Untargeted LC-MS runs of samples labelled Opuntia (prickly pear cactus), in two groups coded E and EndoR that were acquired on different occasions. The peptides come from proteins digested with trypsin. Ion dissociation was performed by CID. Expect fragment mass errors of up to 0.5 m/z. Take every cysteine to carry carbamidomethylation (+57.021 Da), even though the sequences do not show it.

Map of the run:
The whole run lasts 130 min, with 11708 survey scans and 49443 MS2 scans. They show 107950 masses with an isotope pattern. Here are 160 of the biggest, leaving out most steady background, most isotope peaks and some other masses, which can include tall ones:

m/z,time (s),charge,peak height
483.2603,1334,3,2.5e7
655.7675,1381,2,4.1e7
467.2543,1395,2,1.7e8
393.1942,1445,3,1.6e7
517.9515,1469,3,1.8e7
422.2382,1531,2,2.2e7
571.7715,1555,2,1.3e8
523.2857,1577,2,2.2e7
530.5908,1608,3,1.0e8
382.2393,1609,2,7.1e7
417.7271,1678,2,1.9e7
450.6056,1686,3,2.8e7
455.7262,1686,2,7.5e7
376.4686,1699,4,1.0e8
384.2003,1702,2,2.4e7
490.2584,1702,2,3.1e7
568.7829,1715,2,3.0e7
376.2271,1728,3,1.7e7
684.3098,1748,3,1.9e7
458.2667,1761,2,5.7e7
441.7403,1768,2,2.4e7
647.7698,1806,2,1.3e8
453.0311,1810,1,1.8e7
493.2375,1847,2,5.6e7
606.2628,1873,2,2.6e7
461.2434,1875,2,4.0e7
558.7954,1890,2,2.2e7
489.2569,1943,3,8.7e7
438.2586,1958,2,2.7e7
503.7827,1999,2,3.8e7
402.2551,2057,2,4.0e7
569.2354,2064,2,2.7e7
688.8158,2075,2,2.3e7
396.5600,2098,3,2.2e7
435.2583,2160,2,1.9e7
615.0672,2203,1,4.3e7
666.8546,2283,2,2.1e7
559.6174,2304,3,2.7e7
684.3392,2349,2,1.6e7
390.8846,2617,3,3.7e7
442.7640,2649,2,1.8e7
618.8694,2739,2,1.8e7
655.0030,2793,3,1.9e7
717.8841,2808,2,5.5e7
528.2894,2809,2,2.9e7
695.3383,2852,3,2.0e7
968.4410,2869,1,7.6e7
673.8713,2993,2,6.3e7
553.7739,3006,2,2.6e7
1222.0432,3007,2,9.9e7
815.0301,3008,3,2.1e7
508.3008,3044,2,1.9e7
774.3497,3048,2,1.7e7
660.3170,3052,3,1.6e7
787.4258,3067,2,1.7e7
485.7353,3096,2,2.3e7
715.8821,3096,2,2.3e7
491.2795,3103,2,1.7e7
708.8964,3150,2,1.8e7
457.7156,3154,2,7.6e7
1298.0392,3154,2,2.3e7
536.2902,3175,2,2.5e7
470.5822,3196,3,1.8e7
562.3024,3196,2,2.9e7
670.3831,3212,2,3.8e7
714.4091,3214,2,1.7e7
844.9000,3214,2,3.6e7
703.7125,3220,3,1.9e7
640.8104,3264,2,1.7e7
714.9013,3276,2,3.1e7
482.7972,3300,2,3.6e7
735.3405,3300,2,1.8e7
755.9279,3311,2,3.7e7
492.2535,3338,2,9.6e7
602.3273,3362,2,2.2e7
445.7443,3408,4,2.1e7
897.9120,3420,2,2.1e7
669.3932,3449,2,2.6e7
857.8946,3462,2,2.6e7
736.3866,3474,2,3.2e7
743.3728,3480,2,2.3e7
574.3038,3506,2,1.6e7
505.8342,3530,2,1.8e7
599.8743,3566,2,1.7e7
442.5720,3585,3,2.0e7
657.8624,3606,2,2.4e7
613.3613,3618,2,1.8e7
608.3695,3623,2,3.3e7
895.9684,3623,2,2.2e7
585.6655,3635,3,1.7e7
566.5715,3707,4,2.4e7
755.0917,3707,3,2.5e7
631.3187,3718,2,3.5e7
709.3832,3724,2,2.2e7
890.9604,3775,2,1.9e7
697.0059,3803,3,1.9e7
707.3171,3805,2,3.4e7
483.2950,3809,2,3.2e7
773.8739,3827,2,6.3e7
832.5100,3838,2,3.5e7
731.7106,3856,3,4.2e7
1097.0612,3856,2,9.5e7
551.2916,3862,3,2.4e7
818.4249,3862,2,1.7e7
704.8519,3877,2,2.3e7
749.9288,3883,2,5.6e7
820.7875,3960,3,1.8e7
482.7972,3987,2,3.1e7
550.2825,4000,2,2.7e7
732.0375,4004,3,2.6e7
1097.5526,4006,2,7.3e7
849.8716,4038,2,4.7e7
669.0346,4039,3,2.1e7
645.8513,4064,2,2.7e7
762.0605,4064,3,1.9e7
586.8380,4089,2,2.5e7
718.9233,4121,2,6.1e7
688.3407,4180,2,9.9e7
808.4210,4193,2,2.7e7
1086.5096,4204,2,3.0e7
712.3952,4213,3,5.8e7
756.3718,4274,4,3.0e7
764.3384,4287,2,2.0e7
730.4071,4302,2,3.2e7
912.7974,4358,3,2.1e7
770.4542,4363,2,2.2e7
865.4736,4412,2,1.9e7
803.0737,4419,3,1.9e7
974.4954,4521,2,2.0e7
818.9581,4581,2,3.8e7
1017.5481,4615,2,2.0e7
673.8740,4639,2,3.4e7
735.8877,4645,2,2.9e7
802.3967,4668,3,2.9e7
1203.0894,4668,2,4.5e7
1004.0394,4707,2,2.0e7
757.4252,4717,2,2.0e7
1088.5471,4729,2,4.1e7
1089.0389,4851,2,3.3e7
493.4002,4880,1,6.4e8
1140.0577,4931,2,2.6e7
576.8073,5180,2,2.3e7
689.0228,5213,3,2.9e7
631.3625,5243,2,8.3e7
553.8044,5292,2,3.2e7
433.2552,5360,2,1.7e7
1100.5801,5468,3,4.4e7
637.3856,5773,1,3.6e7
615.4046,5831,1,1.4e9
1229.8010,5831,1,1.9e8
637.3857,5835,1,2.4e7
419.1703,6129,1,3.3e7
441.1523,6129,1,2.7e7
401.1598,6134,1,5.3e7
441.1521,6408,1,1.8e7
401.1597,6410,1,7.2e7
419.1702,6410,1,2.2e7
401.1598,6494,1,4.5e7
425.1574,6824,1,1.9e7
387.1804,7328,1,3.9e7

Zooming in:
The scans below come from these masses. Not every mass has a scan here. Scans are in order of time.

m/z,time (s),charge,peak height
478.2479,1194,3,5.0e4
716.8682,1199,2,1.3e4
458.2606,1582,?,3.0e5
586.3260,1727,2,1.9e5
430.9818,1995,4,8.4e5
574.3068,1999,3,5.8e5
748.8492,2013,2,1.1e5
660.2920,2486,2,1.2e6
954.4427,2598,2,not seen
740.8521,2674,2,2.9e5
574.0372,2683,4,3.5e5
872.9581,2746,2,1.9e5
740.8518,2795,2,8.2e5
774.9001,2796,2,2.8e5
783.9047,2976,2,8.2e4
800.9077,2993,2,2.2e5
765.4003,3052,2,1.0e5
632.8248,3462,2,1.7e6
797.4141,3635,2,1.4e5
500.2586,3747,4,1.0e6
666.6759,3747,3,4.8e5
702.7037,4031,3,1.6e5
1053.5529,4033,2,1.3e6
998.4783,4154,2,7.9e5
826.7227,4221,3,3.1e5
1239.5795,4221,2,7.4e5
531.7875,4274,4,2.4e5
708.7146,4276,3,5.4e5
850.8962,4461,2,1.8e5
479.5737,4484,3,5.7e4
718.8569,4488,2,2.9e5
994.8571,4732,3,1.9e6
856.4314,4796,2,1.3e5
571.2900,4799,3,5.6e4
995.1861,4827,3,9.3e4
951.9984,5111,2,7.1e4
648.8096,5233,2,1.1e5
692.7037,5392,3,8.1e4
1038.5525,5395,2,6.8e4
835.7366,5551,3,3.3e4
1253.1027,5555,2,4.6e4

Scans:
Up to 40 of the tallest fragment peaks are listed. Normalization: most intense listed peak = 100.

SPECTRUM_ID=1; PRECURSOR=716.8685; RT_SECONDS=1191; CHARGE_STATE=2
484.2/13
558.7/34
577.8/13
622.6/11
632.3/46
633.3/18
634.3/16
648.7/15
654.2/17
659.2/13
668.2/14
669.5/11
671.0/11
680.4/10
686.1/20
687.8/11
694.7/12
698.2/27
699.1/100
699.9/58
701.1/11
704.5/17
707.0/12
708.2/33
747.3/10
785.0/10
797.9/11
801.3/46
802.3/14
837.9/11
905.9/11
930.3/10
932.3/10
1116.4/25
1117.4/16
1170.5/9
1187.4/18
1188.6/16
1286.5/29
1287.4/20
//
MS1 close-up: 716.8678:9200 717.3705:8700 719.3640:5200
Ions assigned:
ion	m/z
y(6)	632.3
y(7)	747.3
b(4)	484.2
b(7)	801.3
b(8)	930.3
b(10)	1116.4
b(10)^2	558.7
b(11)	1187.4
b(12)	1286.5
y(9)-17	932.3
b(6)-18	668.2
b(11)-17	1170.5
parent-18^2	708.2
y(6)+i	633.3
b(7)+i	802.3
b(10)+i	1117.4
b(11)+i	1188.6
b(12)+i	1287.4
Candidate peptides: {"RVVETTDEGEAVK": 0.99}

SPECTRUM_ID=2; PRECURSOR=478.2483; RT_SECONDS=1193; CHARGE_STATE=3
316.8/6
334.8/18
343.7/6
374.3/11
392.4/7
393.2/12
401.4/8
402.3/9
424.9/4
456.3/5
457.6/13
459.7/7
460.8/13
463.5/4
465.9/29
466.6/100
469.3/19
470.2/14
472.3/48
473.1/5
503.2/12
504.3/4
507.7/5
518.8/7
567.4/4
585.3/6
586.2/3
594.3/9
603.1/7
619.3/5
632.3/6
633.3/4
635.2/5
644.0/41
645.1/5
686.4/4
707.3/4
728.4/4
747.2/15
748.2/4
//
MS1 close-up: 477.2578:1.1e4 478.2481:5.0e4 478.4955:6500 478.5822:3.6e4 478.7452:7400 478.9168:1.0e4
Ions assigned:
ion	m/z
y(5)	503.2
y(6)	632.3
y(6)^2	316.8
y(7)	747.2
y(7)^2	374.3
b(5)	585.3
b(6)	686.4
b(6)^2	343.7
b(7)^2	401.4
b(8)^2	465.9
b(11)^2	594.3
b(12)^2	644.0
b(5)-18	567.4
b(6)-18^2	334.8
y(9)-18^2 or y(9)-17^2	466.6
parent-18^3	472.3
y(5)+i	504.3
y(7)+i	748.2
Candidate peptides: {"RVVETTDEGEAVK": 0.99}

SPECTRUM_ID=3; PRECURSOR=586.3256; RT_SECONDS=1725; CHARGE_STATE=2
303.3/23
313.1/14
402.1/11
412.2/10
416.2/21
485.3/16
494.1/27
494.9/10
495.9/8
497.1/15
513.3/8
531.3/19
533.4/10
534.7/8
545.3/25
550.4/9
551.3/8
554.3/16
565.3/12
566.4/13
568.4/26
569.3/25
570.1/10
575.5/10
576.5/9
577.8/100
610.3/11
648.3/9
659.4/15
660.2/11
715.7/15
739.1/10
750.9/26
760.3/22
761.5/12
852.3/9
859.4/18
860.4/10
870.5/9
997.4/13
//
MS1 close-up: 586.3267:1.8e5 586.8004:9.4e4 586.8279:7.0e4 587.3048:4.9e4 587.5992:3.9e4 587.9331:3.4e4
Ions assigned:
ion	m/z
y(2)	303.3
y(3)	402.1
y(4)	531.3
y(5)	659.4
y(6)	760.3
y(7)	859.4
b(3)	313.1
b(4)	412.2
b(5)	513.3
b(9)	997.4
b(8)-17	852.3
y(6)+i	761.5
y(7)+i	860.4
Candidate peptides: {"ALQVTQEVQR": 0.99}

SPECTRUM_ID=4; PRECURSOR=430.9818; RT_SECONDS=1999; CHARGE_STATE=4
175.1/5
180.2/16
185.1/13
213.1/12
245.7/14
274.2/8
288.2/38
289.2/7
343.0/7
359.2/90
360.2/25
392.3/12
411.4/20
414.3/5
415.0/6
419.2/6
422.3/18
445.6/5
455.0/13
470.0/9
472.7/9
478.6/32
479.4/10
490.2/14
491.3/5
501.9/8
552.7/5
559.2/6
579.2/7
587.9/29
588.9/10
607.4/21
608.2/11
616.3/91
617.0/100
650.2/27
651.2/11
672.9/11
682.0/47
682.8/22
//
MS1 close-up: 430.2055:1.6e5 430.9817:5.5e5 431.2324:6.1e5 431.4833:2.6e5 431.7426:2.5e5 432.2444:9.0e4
Ions assigned:
ion	m/z
y(1)	175.1
y(2)	288.2
y(3)	359.2
y(3)^2	180.2
y(4)	490.2
y(4)^2	245.7
y(5)^2	274.2
b(9)^2	501.9
b(11)^2	587.9
b(11)^3	392.3
b(12)^2	616.3
b(12)^3	411.4
b(13)^2	682.0
b(14)^3	478.6
b(12)-18^2	607.4
b(13)-18^2	672.9
y(3)+i	360.2
y(4)+i	491.3
Candidate peptides: {"LKTDKPYGVN[+0.9840]GGMALR": 0.95}

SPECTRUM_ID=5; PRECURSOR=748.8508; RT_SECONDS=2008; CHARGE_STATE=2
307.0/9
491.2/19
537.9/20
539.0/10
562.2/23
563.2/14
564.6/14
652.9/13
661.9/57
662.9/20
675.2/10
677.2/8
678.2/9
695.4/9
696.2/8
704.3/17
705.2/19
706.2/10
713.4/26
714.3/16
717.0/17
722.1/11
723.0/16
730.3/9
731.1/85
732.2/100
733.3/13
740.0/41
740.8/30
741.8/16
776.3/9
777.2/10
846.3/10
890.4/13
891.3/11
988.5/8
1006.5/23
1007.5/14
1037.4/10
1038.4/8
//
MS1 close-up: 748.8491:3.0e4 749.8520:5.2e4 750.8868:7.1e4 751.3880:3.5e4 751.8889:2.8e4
Ions assigned:
ion	m/z
y(5)	491.2
y(6)	562.2
y(7)	675.2
y(8)	776.3
y(9)	890.4
y(10)	1037.4
y(13)^2	661.9
y(14)^2	705.2
b(10)	1006.5
b(7)-17	704.3
b(10)-18	988.5
parent-18^2	740.0
b(10)+i	1007.5
y(10)+i	1038.4
Candidate peptides: {"SSN[+0.9840]GLM[+15.9949]NTLATDGAK": 0.90, "SSNGLM[+15.9949]N[+0.9840]TLATDGAK": 0.05}

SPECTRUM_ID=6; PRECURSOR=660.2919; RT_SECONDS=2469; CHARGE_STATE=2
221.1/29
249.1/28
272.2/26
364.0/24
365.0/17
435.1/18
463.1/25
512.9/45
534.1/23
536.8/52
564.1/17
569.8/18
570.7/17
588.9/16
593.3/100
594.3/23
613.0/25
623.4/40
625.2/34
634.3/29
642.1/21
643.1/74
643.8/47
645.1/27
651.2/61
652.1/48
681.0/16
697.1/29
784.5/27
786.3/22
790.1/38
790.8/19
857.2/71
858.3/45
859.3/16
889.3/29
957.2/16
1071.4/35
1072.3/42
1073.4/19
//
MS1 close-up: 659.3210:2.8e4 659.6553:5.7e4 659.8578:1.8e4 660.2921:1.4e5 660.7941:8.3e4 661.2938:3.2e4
Ions assigned:
ion	m/z
y(4)	534.1
y(5)	697.1
y(6)	857.2
y(8)	1071.4
b(2)	249.1
b(3)	364.0
b(4)	463.1
b(6)	786.3
a(2)	221.1
a(4)	435.1
parent-18^2	651.2
y(6)+i	858.3
Candidate peptides: {"TFDVCYQQMK": 0.99}

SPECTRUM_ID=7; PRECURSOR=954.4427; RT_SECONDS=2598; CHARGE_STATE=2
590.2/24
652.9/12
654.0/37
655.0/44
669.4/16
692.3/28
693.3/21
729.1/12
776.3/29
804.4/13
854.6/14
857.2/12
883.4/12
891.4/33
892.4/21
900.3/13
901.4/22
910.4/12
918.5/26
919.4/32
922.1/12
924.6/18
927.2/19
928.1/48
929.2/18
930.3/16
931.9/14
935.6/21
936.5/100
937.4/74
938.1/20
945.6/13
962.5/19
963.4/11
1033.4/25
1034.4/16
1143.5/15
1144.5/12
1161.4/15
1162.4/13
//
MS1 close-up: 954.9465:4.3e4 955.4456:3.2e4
Ions assigned:
ion	m/z
y(5)	590.2
y(6)	776.3
y(7)	891.4
y(8)	962.5
y(9)	1033.4
y(11)	1161.4
y(11)-18	1143.5
b(9)-18	857.2
parent-18^2	945.6
y(7)+i	892.4
y(8)+i	963.4
y(9)+i	1034.4
y(11)+i	1162.4
Candidate peptides: {"EATTSQEGAAADWSQSIR": 0.90}

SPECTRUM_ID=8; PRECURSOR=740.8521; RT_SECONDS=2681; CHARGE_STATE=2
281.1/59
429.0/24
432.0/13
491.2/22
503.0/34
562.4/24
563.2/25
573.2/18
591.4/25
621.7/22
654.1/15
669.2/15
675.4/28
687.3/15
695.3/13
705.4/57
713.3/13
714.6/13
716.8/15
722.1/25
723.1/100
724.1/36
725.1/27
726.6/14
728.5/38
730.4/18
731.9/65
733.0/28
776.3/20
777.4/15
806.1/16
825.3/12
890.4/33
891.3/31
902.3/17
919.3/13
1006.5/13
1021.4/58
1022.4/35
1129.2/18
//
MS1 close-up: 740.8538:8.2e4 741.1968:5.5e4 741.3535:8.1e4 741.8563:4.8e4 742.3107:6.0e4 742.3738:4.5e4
Relative to scan 5, the neutral mass is about 16.00 Da lighter. Recurring here: scan 5's y(5), y(6), y(7), y(8) and y(9). Moved by the same mass, divided by the ion's charge: that scan's y(10) to 1021.4, y(13)^2 to 654.1.
Ions assigned:
ion	m/z
y(5)	491.2
y(6)	562.4
y(7)	675.4
y(8)	776.3
y(9)	890.4
y(10)	1021.4
y(13)^2	654.1
b(6)	591.4
b(7)	705.4
b(9)	919.3
b(6)-18	573.2
b(7)-18	687.3
b(9)-17	902.3
a(6)	563.2
parent-18^2	731.9
y(10)+i	1022.4
Candidate peptides: {"SSN[+0.9840]GLMNTLATDGAK": 0.90}

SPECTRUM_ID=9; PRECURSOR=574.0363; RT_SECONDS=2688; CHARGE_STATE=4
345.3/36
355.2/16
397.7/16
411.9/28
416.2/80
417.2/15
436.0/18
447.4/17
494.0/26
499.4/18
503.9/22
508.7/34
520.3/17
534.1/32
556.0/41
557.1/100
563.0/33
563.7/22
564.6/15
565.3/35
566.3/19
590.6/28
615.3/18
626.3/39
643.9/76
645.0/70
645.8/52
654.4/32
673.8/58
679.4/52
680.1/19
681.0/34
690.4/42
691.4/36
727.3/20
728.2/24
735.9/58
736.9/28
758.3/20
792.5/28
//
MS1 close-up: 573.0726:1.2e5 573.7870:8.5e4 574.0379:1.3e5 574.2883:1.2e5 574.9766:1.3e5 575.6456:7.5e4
Ions assigned:
ion	m/z
y(9)^2	499.4
y(11)^2	615.3
y(12)^2	643.9
y(13)^2	679.4
y(14)^2	735.9
y(15)^2	792.5
y(19)^3	673.8
b(3)	345.3
b(6)^2	355.2
b(7)^2	411.9
b(9)^2	503.9
Candidate peptides: {"ICANHLIIAGMTVQEHAGNDK at M+1": 0.99}

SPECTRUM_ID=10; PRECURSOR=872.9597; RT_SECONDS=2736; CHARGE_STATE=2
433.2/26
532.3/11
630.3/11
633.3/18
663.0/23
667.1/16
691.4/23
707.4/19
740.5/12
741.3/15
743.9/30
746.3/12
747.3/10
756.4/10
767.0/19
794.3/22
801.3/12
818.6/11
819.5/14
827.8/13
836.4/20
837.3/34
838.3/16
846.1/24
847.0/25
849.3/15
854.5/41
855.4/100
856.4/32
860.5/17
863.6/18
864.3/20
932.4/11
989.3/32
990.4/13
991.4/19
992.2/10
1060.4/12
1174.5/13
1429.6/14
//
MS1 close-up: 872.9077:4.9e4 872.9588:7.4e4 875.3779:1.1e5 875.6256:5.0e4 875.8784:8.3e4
Ions assigned:
ion	m/z
y(3)	433.2
y(4)	532.3
y(5)	633.3
y(6)	746.3
y(8)	932.4
y(9)	989.3
y(10)	1060.4
y(11)	1174.5
y(15)^2	767.0
b(8)	756.4
y(9)+i	990.4
Candidate peptides: {"LVVSTANAGGELTVEER": 0.99}

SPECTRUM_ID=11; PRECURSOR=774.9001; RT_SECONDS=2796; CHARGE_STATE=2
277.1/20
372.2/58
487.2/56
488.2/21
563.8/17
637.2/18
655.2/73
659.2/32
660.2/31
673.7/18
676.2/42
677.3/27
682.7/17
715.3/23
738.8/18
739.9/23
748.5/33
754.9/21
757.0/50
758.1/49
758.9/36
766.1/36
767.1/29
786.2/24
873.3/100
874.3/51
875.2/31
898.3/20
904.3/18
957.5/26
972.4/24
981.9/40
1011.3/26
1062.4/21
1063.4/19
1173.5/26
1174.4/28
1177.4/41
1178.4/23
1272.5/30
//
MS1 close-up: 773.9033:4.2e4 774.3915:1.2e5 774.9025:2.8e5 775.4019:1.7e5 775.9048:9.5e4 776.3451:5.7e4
Ions assigned:
ion	m/z
y(3)	372.2
y(4)	487.2
y(6)	715.3
y(7)	786.2
y(8)	873.3
y(9)	972.4
y(11)	1173.5
y(12)	1272.5
y(12)^2	637.2
b(2)	277.1
b(6)	676.2
b(10)	1062.4
b(11)	1177.4
b(6)-17	659.2
parent-18^2	766.1
y(4)+i	488.2
y(8)+i	874.3
b(11)+i	1178.4
Candidate peptides: {"IYVSNVSADIDPQK": 0.99}

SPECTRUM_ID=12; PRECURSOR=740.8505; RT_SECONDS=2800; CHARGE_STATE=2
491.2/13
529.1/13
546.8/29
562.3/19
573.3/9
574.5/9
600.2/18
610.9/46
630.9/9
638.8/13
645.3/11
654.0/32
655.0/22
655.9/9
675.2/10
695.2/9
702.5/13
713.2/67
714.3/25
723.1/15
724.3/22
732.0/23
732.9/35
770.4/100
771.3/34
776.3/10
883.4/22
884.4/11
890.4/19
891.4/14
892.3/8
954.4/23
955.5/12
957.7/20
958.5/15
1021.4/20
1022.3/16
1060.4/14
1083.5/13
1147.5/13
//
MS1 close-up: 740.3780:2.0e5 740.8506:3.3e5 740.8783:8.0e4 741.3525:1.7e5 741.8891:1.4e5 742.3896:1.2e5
Same precursor as scan 8, but 2 min later. Recurring here: scan 8's y(5), y(6), y(7), y(8), y(9), y(10) and y(13)^2.
Ions assigned:
ion	m/z
y(5)	491.2
y(6)	562.3
y(7)	675.2
y(8)	776.3
y(9)	890.4
y(10)	1021.4
y(13)^2	654.0
b(6)-18	573.3
parent-18^2	732.0
y(10)+i	1022.3
Candidate peptides: {"SSN[+0.9840]GLMNTLATDGAK": 0.90}

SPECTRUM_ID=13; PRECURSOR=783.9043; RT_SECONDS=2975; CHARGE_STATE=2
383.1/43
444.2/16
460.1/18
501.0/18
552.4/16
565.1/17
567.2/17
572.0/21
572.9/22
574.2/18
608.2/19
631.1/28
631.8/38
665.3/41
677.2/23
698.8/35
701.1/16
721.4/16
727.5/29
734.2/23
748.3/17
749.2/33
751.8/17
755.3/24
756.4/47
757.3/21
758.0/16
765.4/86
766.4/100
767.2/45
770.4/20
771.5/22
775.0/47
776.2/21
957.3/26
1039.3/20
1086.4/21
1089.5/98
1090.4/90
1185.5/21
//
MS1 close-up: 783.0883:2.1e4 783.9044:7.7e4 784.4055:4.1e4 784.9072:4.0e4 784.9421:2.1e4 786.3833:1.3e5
Ions assigned:
ion	m/z
y(6)	665.3
y(10)	1089.5
y(13)^2	698.8
y(14)^2	727.5
b(5)-18	460.1
b(8)-18	771.5
parent-18^2	775.0
Candidate peptides: {"IGYGSPLTLTDTSNK": 0.90}

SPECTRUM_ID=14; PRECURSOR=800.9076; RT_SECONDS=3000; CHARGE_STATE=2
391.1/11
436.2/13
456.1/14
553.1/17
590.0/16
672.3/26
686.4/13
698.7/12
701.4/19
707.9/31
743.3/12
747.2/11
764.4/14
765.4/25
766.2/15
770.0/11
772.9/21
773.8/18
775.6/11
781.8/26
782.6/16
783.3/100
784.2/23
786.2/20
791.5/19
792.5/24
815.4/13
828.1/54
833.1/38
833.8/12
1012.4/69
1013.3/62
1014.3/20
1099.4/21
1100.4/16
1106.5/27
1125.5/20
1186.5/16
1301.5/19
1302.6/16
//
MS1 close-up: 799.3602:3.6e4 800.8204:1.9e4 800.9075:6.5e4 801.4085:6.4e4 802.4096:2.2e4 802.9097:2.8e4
Ions assigned:
ion	m/z
y(6)	672.3
y(7)	786.2
y(9)	1012.4
y(10)	1099.4
y(11)	1186.5
y(12)	1301.5
y(13)^2	707.9
b(8)	815.4
y(10)+i	1100.4
y(12)+i	1302.6
Candidate peptides: {"VSIDSSPENPIDSIK": 0.99}

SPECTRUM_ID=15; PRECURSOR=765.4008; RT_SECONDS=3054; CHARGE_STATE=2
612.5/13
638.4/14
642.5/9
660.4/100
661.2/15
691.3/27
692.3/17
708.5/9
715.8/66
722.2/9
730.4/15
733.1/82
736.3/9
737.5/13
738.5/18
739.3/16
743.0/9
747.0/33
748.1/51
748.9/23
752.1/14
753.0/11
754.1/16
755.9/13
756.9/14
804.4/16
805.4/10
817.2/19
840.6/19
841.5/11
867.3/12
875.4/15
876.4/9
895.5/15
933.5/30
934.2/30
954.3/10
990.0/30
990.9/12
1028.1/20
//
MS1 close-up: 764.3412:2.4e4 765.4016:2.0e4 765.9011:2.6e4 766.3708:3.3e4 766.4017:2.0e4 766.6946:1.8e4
Ions assigned:
ion	m/z
y(6)	691.3
y(7)	804.4
y(8)	875.4
b(6)-17	638.4
y(7)+i	805.4
y(8)+i	876.4
Candidate peptides: {"LDQLNAAIENVSSR": 0.90}

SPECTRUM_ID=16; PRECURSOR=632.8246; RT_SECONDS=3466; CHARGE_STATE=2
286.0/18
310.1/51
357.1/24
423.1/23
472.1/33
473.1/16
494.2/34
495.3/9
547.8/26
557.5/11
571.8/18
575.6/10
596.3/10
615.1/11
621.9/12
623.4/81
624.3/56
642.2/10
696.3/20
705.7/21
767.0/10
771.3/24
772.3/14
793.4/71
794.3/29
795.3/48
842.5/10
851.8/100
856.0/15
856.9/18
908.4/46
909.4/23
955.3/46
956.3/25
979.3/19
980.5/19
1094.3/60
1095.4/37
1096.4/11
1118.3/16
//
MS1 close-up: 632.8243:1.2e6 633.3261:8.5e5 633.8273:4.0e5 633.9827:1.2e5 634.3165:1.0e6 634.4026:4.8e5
Ions assigned:
ion	m/z
y(2)	310.1
y(3)	423.1
y(4)	494.2
y(5)	623.4
y(7)	793.4
y(8)	908.4
y(9)	979.3
y(10)	1094.3
y(10)^2	547.8
b(3)	286.0
b(4)	357.1
b(5)	472.1
b(7)	642.2
b(8)	771.3
b(10)	955.3
b(11)	1118.3
y(4)+i	495.3
b(8)+i	772.3
y(7)+i	794.3
y(8)+i	909.4
b(10)+i	956.3
y(10)+i	1095.4
Candidate peptides: {"GIDADGLEALYK": 0.99}

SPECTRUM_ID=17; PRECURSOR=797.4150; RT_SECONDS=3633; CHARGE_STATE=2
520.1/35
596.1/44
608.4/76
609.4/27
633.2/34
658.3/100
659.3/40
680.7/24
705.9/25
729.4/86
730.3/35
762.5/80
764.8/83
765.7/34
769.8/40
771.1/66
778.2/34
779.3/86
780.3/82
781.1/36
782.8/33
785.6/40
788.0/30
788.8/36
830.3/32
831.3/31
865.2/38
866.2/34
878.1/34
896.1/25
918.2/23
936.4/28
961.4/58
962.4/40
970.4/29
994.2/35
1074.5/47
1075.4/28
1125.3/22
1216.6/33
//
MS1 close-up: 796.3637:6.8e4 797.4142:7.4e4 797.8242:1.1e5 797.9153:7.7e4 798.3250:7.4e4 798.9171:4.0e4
Ions assigned:
ion	m/z
y(6)	658.3
y(7)	729.4
y(8)	830.3
y(9)	961.4
y(10)	1074.5
y(13)^2	680.7
b(5)	520.1
b(6)	633.2
b(8)	865.2
b(9)	936.4
b(9)-18	918.2
y(6)+i	659.3
y(7)+i	730.3
y(9)+i	962.4
y(10)+i	1075.4
Candidate peptides: {"AYDAVIMTAPLSDVK": 0.90}

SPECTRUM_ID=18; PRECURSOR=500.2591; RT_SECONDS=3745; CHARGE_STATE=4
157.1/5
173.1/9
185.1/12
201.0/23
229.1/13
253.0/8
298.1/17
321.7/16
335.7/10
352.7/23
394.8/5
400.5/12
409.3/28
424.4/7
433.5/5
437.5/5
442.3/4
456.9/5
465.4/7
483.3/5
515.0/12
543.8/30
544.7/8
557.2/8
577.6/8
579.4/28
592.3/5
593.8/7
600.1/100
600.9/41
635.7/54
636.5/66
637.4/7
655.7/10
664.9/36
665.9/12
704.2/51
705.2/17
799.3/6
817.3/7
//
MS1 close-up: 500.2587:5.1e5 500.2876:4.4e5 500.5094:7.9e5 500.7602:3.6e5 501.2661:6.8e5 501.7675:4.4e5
Ions assigned:
ion	m/z
y(9)^2	543.8
y(11)^2	664.9
b(2)	201.0
b(4)	442.3
b(5)	557.2
b(6)^2	335.7
b(7)	799.3
b(8)^2	456.9
b(4)-18	424.4
a(2)	173.1
b(7)^2 or y(10)^3	400.5
y(10)^2 or y(15)^3	600.1
Candidate peptides: {"SIIQDIEIGTMFTHHQK": 0.90}

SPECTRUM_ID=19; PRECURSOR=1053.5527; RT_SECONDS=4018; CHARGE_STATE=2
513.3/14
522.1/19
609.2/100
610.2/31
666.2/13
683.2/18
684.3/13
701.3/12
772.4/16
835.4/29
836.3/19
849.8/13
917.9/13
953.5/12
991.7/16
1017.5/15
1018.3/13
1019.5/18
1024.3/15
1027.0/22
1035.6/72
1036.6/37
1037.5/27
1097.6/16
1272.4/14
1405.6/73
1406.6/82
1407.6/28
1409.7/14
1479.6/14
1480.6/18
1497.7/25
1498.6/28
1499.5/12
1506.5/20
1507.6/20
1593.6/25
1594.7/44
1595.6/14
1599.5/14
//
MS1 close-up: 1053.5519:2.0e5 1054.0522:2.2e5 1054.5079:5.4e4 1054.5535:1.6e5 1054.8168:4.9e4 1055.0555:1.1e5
Ions assigned:
ion	m/z
y(4)	522.1
y(5)	609.2
y(7)	835.4
y(9)	1035.6
y(13)	1405.6
y(14)	1506.5
y(15)	1593.6
y(17)^2	917.9
y(18)^2	953.5
b(5)	513.3
b(7)	701.3
b(15)	1497.7
y(9)-18	1017.5
b(7)-18	683.2
b(15)-18	1479.6
b(15)-17	1480.6
y(5)+i	610.2
y(7)+i	836.3
y(9)+i	1036.6
b(15)+i	1498.6
y(14)+i	1507.6
Candidate peptides: {"SIAQISTPDASSILISPYDK": 0.90}

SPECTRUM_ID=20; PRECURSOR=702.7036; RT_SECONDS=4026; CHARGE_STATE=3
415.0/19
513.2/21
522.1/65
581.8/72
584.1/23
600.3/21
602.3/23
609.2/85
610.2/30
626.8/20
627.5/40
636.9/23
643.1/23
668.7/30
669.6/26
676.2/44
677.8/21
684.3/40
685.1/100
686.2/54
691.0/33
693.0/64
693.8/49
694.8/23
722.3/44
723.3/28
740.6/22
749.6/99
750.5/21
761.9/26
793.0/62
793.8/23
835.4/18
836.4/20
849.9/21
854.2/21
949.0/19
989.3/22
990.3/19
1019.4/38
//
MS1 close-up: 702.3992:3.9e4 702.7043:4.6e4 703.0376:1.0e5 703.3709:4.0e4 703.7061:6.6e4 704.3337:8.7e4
The same neutral mass as scan 19, in a different charge state and at about the same time. The peaks in common include scan 19's b(5), y(4), y(5) and y(7).
Ions assigned:
ion	m/z
y(4)	522.1
y(5)	609.2
y(6)	722.3
y(7)	835.4
y(16)^2	854.2
b(5)	513.2
b(6)	600.3
b(14)^2	693.0
b(15)^2	749.6
b(16)^2	793.0
b(13)-18^2	627.5
y(5)+i	610.2
Candidate peptides: {"SIAQISTPDASSILISPYDK": 0.90}

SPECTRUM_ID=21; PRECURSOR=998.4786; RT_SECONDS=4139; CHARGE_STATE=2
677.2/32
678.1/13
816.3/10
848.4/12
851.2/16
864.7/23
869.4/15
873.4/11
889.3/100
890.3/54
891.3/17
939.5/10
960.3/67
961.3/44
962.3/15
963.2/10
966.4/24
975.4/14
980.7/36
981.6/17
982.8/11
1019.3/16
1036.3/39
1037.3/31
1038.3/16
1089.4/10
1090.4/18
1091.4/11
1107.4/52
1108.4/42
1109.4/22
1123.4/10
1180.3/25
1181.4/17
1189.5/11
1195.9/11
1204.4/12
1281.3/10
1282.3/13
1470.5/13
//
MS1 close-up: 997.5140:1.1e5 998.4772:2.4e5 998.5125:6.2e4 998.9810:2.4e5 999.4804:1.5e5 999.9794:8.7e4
Ions assigned:
ion	m/z
y(5)	677.2
y(7)	889.3
y(8)	960.3
y(9)	1123.4
y(10)	1180.3
y(11)	1281.3
y(15)^2	848.4
b(8)	816.3
b(9)	873.4
b(10)	1036.3
b(11)	1107.4
b(12)	1204.4
b(10)-17	1019.3
b(11)-18	1089.4
b(11)-17	1090.4
y(5)+i	678.1
y(7)+i	890.3
y(8)+i	961.3
b(10)+i	1037.3
b(11)-17+i	1091.4
b(11)+i	1108.4
y(10)+i	1181.4
Candidate peptides: {"SNVILGMTGYAPDPEEFR": 0.90}

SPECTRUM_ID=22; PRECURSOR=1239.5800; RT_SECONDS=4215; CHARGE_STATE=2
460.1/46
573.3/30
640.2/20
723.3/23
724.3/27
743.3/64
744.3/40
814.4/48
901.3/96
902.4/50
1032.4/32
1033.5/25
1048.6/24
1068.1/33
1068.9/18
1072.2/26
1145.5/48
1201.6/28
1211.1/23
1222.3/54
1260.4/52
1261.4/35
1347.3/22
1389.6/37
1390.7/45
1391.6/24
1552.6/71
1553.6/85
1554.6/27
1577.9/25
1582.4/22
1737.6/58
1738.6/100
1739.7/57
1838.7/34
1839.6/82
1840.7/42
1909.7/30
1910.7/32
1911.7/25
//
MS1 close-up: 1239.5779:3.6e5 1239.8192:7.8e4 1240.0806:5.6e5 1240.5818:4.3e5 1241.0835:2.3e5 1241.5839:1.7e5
Ions assigned:
ion	m/z
y(4)	460.1
y(7)	743.3
y(8)	814.4
y(9)	901.3
y(10)	1032.4
y(11)	1145.5
y(12)	1260.4
y(13)	1389.6
y(14)	1552.6
y(16)	1737.6
y(17)	1838.7
y(18)	1909.7
b(6)	640.2
b(7)-18	723.3
b(7)-17	724.3
b(10)-17	1072.2
y(11)^2 or y(5)	573.3
y(7)+i	744.3
y(9)+i	902.4
y(10)+i	1033.5
y(12)+i	1261.4
y(14)+i	1553.6
y(18)+i	1910.7
Candidate peptides: {"YGYNAATGQYEDLMSAGIIDPTK": 0.99}

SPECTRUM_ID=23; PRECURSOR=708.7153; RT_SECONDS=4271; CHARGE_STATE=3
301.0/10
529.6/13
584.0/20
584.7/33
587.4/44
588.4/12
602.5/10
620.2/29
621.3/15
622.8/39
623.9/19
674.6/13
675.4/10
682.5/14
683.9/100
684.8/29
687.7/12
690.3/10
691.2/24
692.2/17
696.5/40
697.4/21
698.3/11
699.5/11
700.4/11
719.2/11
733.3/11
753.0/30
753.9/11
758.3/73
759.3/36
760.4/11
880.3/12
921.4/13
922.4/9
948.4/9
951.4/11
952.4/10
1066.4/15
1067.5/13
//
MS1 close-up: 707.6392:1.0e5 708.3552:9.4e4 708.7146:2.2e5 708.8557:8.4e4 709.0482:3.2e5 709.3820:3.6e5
Ions assigned:
ion	m/z
y(5)	620.2
y(6)	733.3
y(7)	880.3
y(8)	951.4
y(9)	1066.4
y(10)^2	602.5
y(11)^2	683.9
b(6)	758.3
b(7)	921.4
b(8)^2	529.6
b(9)^2	587.4
b(10)^2	622.8
b(11)^2	696.5
b(12)^2	753.0
y(5)+i	621.3
b(6)+i	759.3
b(7)+i	922.4
y(9)+i	1067.5
Candidate peptides: {"RLFIIDYHDAFLPYVNK": 0.90}

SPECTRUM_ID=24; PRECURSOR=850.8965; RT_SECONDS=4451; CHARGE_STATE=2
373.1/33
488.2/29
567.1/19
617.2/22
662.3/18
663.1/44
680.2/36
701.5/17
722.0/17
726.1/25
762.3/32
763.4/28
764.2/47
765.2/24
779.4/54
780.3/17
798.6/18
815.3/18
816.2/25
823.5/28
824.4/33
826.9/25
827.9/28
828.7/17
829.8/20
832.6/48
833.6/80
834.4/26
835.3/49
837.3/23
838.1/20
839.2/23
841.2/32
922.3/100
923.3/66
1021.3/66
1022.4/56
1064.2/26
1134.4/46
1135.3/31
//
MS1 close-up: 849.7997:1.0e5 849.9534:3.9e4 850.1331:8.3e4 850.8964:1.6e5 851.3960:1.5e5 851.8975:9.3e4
Ions assigned:
ion	m/z
y(3)	373.1
y(4)	488.2
y(5)	617.2
y(6)	764.2
y(7)	835.3
y(8)	922.3
y(9)	1021.3
y(10)	1134.4
y(13)^2	726.1
b(5)	567.1
b(6)	680.2
b(7)	779.4
b(6)-18	662.3
b(6)-17	663.1
b(7)-17	762.3
y(6)+i	765.2
b(7)+i	780.3
y(8)+i	923.3
y(10)+i	1135.3
Candidate peptides: {"SYMNAIVSAFEDPEK": 0.99}

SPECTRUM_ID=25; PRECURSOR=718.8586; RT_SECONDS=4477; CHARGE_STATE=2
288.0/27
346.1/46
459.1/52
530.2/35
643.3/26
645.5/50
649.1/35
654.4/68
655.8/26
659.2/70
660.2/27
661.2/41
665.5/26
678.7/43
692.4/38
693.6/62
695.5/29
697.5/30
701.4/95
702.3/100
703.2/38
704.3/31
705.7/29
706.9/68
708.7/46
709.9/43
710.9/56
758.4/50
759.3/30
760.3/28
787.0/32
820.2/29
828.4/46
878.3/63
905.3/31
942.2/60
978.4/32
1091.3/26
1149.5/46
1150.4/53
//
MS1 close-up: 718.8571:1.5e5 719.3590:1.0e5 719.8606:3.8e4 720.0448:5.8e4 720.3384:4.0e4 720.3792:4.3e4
Ions assigned:
ion	m/z
y(3)	346.1
y(4)	459.1
y(5)	530.2
y(6)	659.2
y(7)	758.4
y(8)	905.3
y(10)	1149.5
b(2)	288.0
b(8)	978.4
b(9)	1091.3
b(5)-18	661.2
y(6)+i	660.2
y(7)+i	759.3
Candidate peptides: {"TWDEFVEALAQK": 0.99}

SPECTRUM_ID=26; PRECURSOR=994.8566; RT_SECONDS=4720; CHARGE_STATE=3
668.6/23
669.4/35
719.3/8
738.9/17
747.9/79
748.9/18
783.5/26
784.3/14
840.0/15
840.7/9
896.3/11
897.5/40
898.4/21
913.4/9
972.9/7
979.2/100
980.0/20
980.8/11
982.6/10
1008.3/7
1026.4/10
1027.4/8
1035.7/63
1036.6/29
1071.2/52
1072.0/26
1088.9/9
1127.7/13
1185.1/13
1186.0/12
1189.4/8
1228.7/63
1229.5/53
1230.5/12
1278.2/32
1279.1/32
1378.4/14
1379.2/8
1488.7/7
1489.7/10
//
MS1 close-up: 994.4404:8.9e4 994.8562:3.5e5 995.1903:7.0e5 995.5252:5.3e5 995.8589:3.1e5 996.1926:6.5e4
Ions assigned:
ion	m/z
y(14)^2	719.3
y(15)^2	747.9
y(16)^2	783.5
y(17)^2	840.0
y(18)^2	897.5
y(19)^2	979.2
y(20)^2	1035.7
y(21)^2	1071.2
y(22)^2	1127.7
y(23)^2	1185.1
y(24)^2	1228.7
y(25)^2	1278.2
y(27)^2	1378.4
b(9)	913.4
b(11)	1189.4
b(14)	1488.7
y(15)-18^2	738.9
b(10) or y(20)-18^2	1026.4
Candidate peptides: {"LNSLVSDLALYDIAGTPGVAADVSHINTR": 0.99}

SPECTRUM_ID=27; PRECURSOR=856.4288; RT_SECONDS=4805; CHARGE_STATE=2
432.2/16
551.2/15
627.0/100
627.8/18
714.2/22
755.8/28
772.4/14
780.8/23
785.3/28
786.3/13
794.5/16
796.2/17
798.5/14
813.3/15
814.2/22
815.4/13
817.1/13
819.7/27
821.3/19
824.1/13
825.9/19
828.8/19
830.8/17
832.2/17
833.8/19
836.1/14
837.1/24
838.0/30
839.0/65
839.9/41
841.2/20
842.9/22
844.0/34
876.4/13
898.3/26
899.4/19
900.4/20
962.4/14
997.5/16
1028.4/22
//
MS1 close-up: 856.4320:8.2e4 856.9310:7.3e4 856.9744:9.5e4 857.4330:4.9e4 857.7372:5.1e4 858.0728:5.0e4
Ions assigned:
ion	m/z
y(5)	551.2
y(6)	714.2
y(7)	785.3
y(8)	898.3
y(9)	997.5
b(8)	814.2
b(8)-18	796.2
y(7)+i	786.3
b(8)+i	815.4
y(8)+i	899.4
Candidate peptides: {"GLDDADQVLAYFAVSK": 0.90}

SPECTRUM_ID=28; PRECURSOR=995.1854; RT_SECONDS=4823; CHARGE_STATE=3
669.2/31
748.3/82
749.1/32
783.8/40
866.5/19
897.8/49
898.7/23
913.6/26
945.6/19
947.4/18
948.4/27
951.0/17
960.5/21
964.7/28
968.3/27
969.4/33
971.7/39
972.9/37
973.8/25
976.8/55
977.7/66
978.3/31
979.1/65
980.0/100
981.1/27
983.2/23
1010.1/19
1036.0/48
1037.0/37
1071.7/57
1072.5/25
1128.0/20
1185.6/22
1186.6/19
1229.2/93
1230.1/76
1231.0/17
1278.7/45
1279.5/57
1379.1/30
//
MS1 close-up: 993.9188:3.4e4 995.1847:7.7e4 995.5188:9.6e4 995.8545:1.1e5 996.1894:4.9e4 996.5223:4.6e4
Relative to scan 26, this peptide measures about 0.99 Da heavier. Recurring here: scan 26's b(9), y(15)^2, y(16)^2, y(18)^2, y(20)^2, y(21)^2 and y(22)^2.
Ions assigned:
ion	m/z
y(15)^2	748.3
y(16)^2	783.8
y(18)^2	897.8
y(19)^2	980.0
y(20)^2	1036.0
y(21)^2	1071.7
y(22)^2	1128.0
y(23)^2	1185.6
y(24)^2	1229.2
y(25)^2	1278.7
y(27)^2	1379.1
b(9)	913.6
Candidate peptides: {"LNSLVSDLALYDIAGTPGVAADVSHIN[+0.9840]TR": 0.60, "none of these": 0.40}

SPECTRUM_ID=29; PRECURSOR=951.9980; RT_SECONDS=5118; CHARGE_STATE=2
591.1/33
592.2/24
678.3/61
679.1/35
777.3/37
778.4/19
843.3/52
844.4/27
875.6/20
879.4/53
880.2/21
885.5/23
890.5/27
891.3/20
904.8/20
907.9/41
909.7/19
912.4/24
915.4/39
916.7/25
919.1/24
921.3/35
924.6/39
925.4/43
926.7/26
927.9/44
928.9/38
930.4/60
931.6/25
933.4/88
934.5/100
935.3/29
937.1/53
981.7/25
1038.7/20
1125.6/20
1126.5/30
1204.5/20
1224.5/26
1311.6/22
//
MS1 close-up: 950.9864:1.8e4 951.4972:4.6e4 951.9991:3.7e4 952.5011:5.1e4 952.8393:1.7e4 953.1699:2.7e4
Ions assigned: none made
Candidate peptides: none found

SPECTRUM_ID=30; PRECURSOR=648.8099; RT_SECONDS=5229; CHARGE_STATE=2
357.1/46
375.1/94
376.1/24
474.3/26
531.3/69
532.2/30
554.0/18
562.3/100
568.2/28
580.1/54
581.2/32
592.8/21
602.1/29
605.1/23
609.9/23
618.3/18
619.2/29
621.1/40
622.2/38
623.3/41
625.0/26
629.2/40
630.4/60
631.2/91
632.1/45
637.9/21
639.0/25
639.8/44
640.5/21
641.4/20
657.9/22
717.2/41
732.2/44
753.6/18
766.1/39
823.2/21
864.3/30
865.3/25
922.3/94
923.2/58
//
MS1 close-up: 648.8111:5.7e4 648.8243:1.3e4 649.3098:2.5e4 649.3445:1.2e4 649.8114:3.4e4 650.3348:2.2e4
Ions assigned:
ion	m/z
y(3)	375.1
y(4)	474.3
y(5)	531.3
y(6)	717.2
y(7)	864.3
y(9)^2	562.3
b(4)	580.1
b(5)	766.1
b(6)	823.2
b(7)	922.3
parent-18^2	639.8
y(3)+i	376.1
y(5)+i	532.2
b(7)+i	923.2
Candidate peptides: {"[+42.0106]-MMQFWGVEVK": 0.99}

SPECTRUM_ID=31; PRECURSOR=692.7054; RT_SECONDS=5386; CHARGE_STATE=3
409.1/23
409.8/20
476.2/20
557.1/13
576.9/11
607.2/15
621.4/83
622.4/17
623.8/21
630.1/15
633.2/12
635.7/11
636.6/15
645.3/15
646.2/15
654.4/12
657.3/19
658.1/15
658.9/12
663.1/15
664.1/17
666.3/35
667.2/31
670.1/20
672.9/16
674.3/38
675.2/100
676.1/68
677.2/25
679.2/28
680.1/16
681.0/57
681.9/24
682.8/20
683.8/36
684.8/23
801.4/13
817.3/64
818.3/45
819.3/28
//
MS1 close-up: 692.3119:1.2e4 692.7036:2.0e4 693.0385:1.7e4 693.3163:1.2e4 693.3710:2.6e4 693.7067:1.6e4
Ions assigned:
ion	m/z
y(4)	476.2
y(5)	607.2
y(7)	817.3
y(12)^2	623.8
y(13)^2	681.0
b(6)	645.3
b(14)^2	679.2
b(13)-18^2	621.4
Candidate peptides: {"AFDVVLANLASSAPLMPGFR": 0.90}

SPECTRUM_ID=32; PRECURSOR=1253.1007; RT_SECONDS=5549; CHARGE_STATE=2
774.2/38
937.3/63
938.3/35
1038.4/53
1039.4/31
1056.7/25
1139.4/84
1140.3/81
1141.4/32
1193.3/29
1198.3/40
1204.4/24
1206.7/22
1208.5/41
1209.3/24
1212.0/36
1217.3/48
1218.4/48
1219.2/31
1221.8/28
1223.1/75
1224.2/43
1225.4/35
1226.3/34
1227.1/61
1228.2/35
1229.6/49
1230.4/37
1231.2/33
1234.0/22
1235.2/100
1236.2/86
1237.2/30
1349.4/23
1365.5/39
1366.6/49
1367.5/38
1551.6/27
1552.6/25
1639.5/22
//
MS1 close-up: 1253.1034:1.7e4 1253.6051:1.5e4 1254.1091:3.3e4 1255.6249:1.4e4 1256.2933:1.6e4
Ions assigned:
ion	m/z
y(6)	774.2
y(7)	937.3
y(8)	1038.4
y(9)	1139.4
y(11)	1365.5
b(12)	1366.6
b(12)-17	1349.4
y(12) or b(14)-17	1551.6
y(7)+i	938.3
y(8)+i	1039.4
b(12)+i	1367.5
Candidate peptides: {"FNFSGNAESWLLTTYLDEELR": 0.90}

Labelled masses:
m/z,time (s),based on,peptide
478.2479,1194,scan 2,RVVETTDEGEAVK
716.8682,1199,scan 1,RVVETTDEGEAVK
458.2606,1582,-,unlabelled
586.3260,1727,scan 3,ALQVTQEVQR
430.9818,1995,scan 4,LKTDKPYGVN[+0.9840]GGMALR
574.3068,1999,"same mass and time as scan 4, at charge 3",LKTDKPYGVN[+0.9840]GGMALR
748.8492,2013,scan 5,SSN[+0.9840]GLM[+15.9949]NTLATDGAK (site uncertain)
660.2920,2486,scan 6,TFDVCYQQMK
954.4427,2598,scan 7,EATTSQEGAAADWSQSIR
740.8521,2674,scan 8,SSN[+0.9840]GLMNTLATDGAK
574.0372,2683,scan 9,ICANHLIIAGMTVQEHAGNDK at M+1
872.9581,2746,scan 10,LVVSTANAGGELTVEER
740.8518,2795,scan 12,SSN[+0.9840]GLMNTLATDGAK
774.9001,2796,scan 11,IYVSNVSADIDPQK
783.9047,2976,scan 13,IGYGSPLTLTDTSNK
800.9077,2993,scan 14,VSIDSSPENPIDSIK
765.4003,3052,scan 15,LDQLNAAIENVSSR
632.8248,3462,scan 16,GIDADGLEALYK
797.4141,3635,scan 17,AYDAVIMTAPLSDVK
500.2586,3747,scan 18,SIIQDIEIGTMFTHHQK
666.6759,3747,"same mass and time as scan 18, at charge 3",SIIQDIEIGTMFTHHQK
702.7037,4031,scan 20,SIAQISTPDASSILISPYDK
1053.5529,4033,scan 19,SIAQISTPDASSILISPYDK
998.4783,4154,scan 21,SNVILGMTGYAPDPEEFR
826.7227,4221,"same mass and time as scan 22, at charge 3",YGYNAATGQYEDLMSAGIIDPTK
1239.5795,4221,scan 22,YGYNAATGQYEDLMSAGIIDPTK
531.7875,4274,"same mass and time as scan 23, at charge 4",RLFIIDYHDAFLPYVNK
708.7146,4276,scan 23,RLFIIDYHDAFLPYVNK
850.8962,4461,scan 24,SYMNAIVSAFEDPEK
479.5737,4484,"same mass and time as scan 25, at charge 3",TWDEFVEALAQK
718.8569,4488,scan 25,TWDEFVEALAQK
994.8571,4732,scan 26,LNSLVSDLALYDIAGTPGVAADVSHINTR
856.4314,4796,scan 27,GLDDADQVLAYFAVSK
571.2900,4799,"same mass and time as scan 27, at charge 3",GLDDADQVLAYFAVSK
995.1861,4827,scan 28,LNSLVSDLALYDIAGTPGVAADVSHIN[+0.9840]TR (uncertain)
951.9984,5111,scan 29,unlabelled
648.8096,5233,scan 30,[+42.0106]-MMQFWGVEVK
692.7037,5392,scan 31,AFDVVLANLASSAPLMPGFR
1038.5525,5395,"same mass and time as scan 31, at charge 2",AFDVVLANLASSAPLMPGFR
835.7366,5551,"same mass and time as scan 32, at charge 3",FNFSGNAESWLLTTYLDEELR
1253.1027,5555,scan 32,FNFSGNAESWLLTTYLDEELR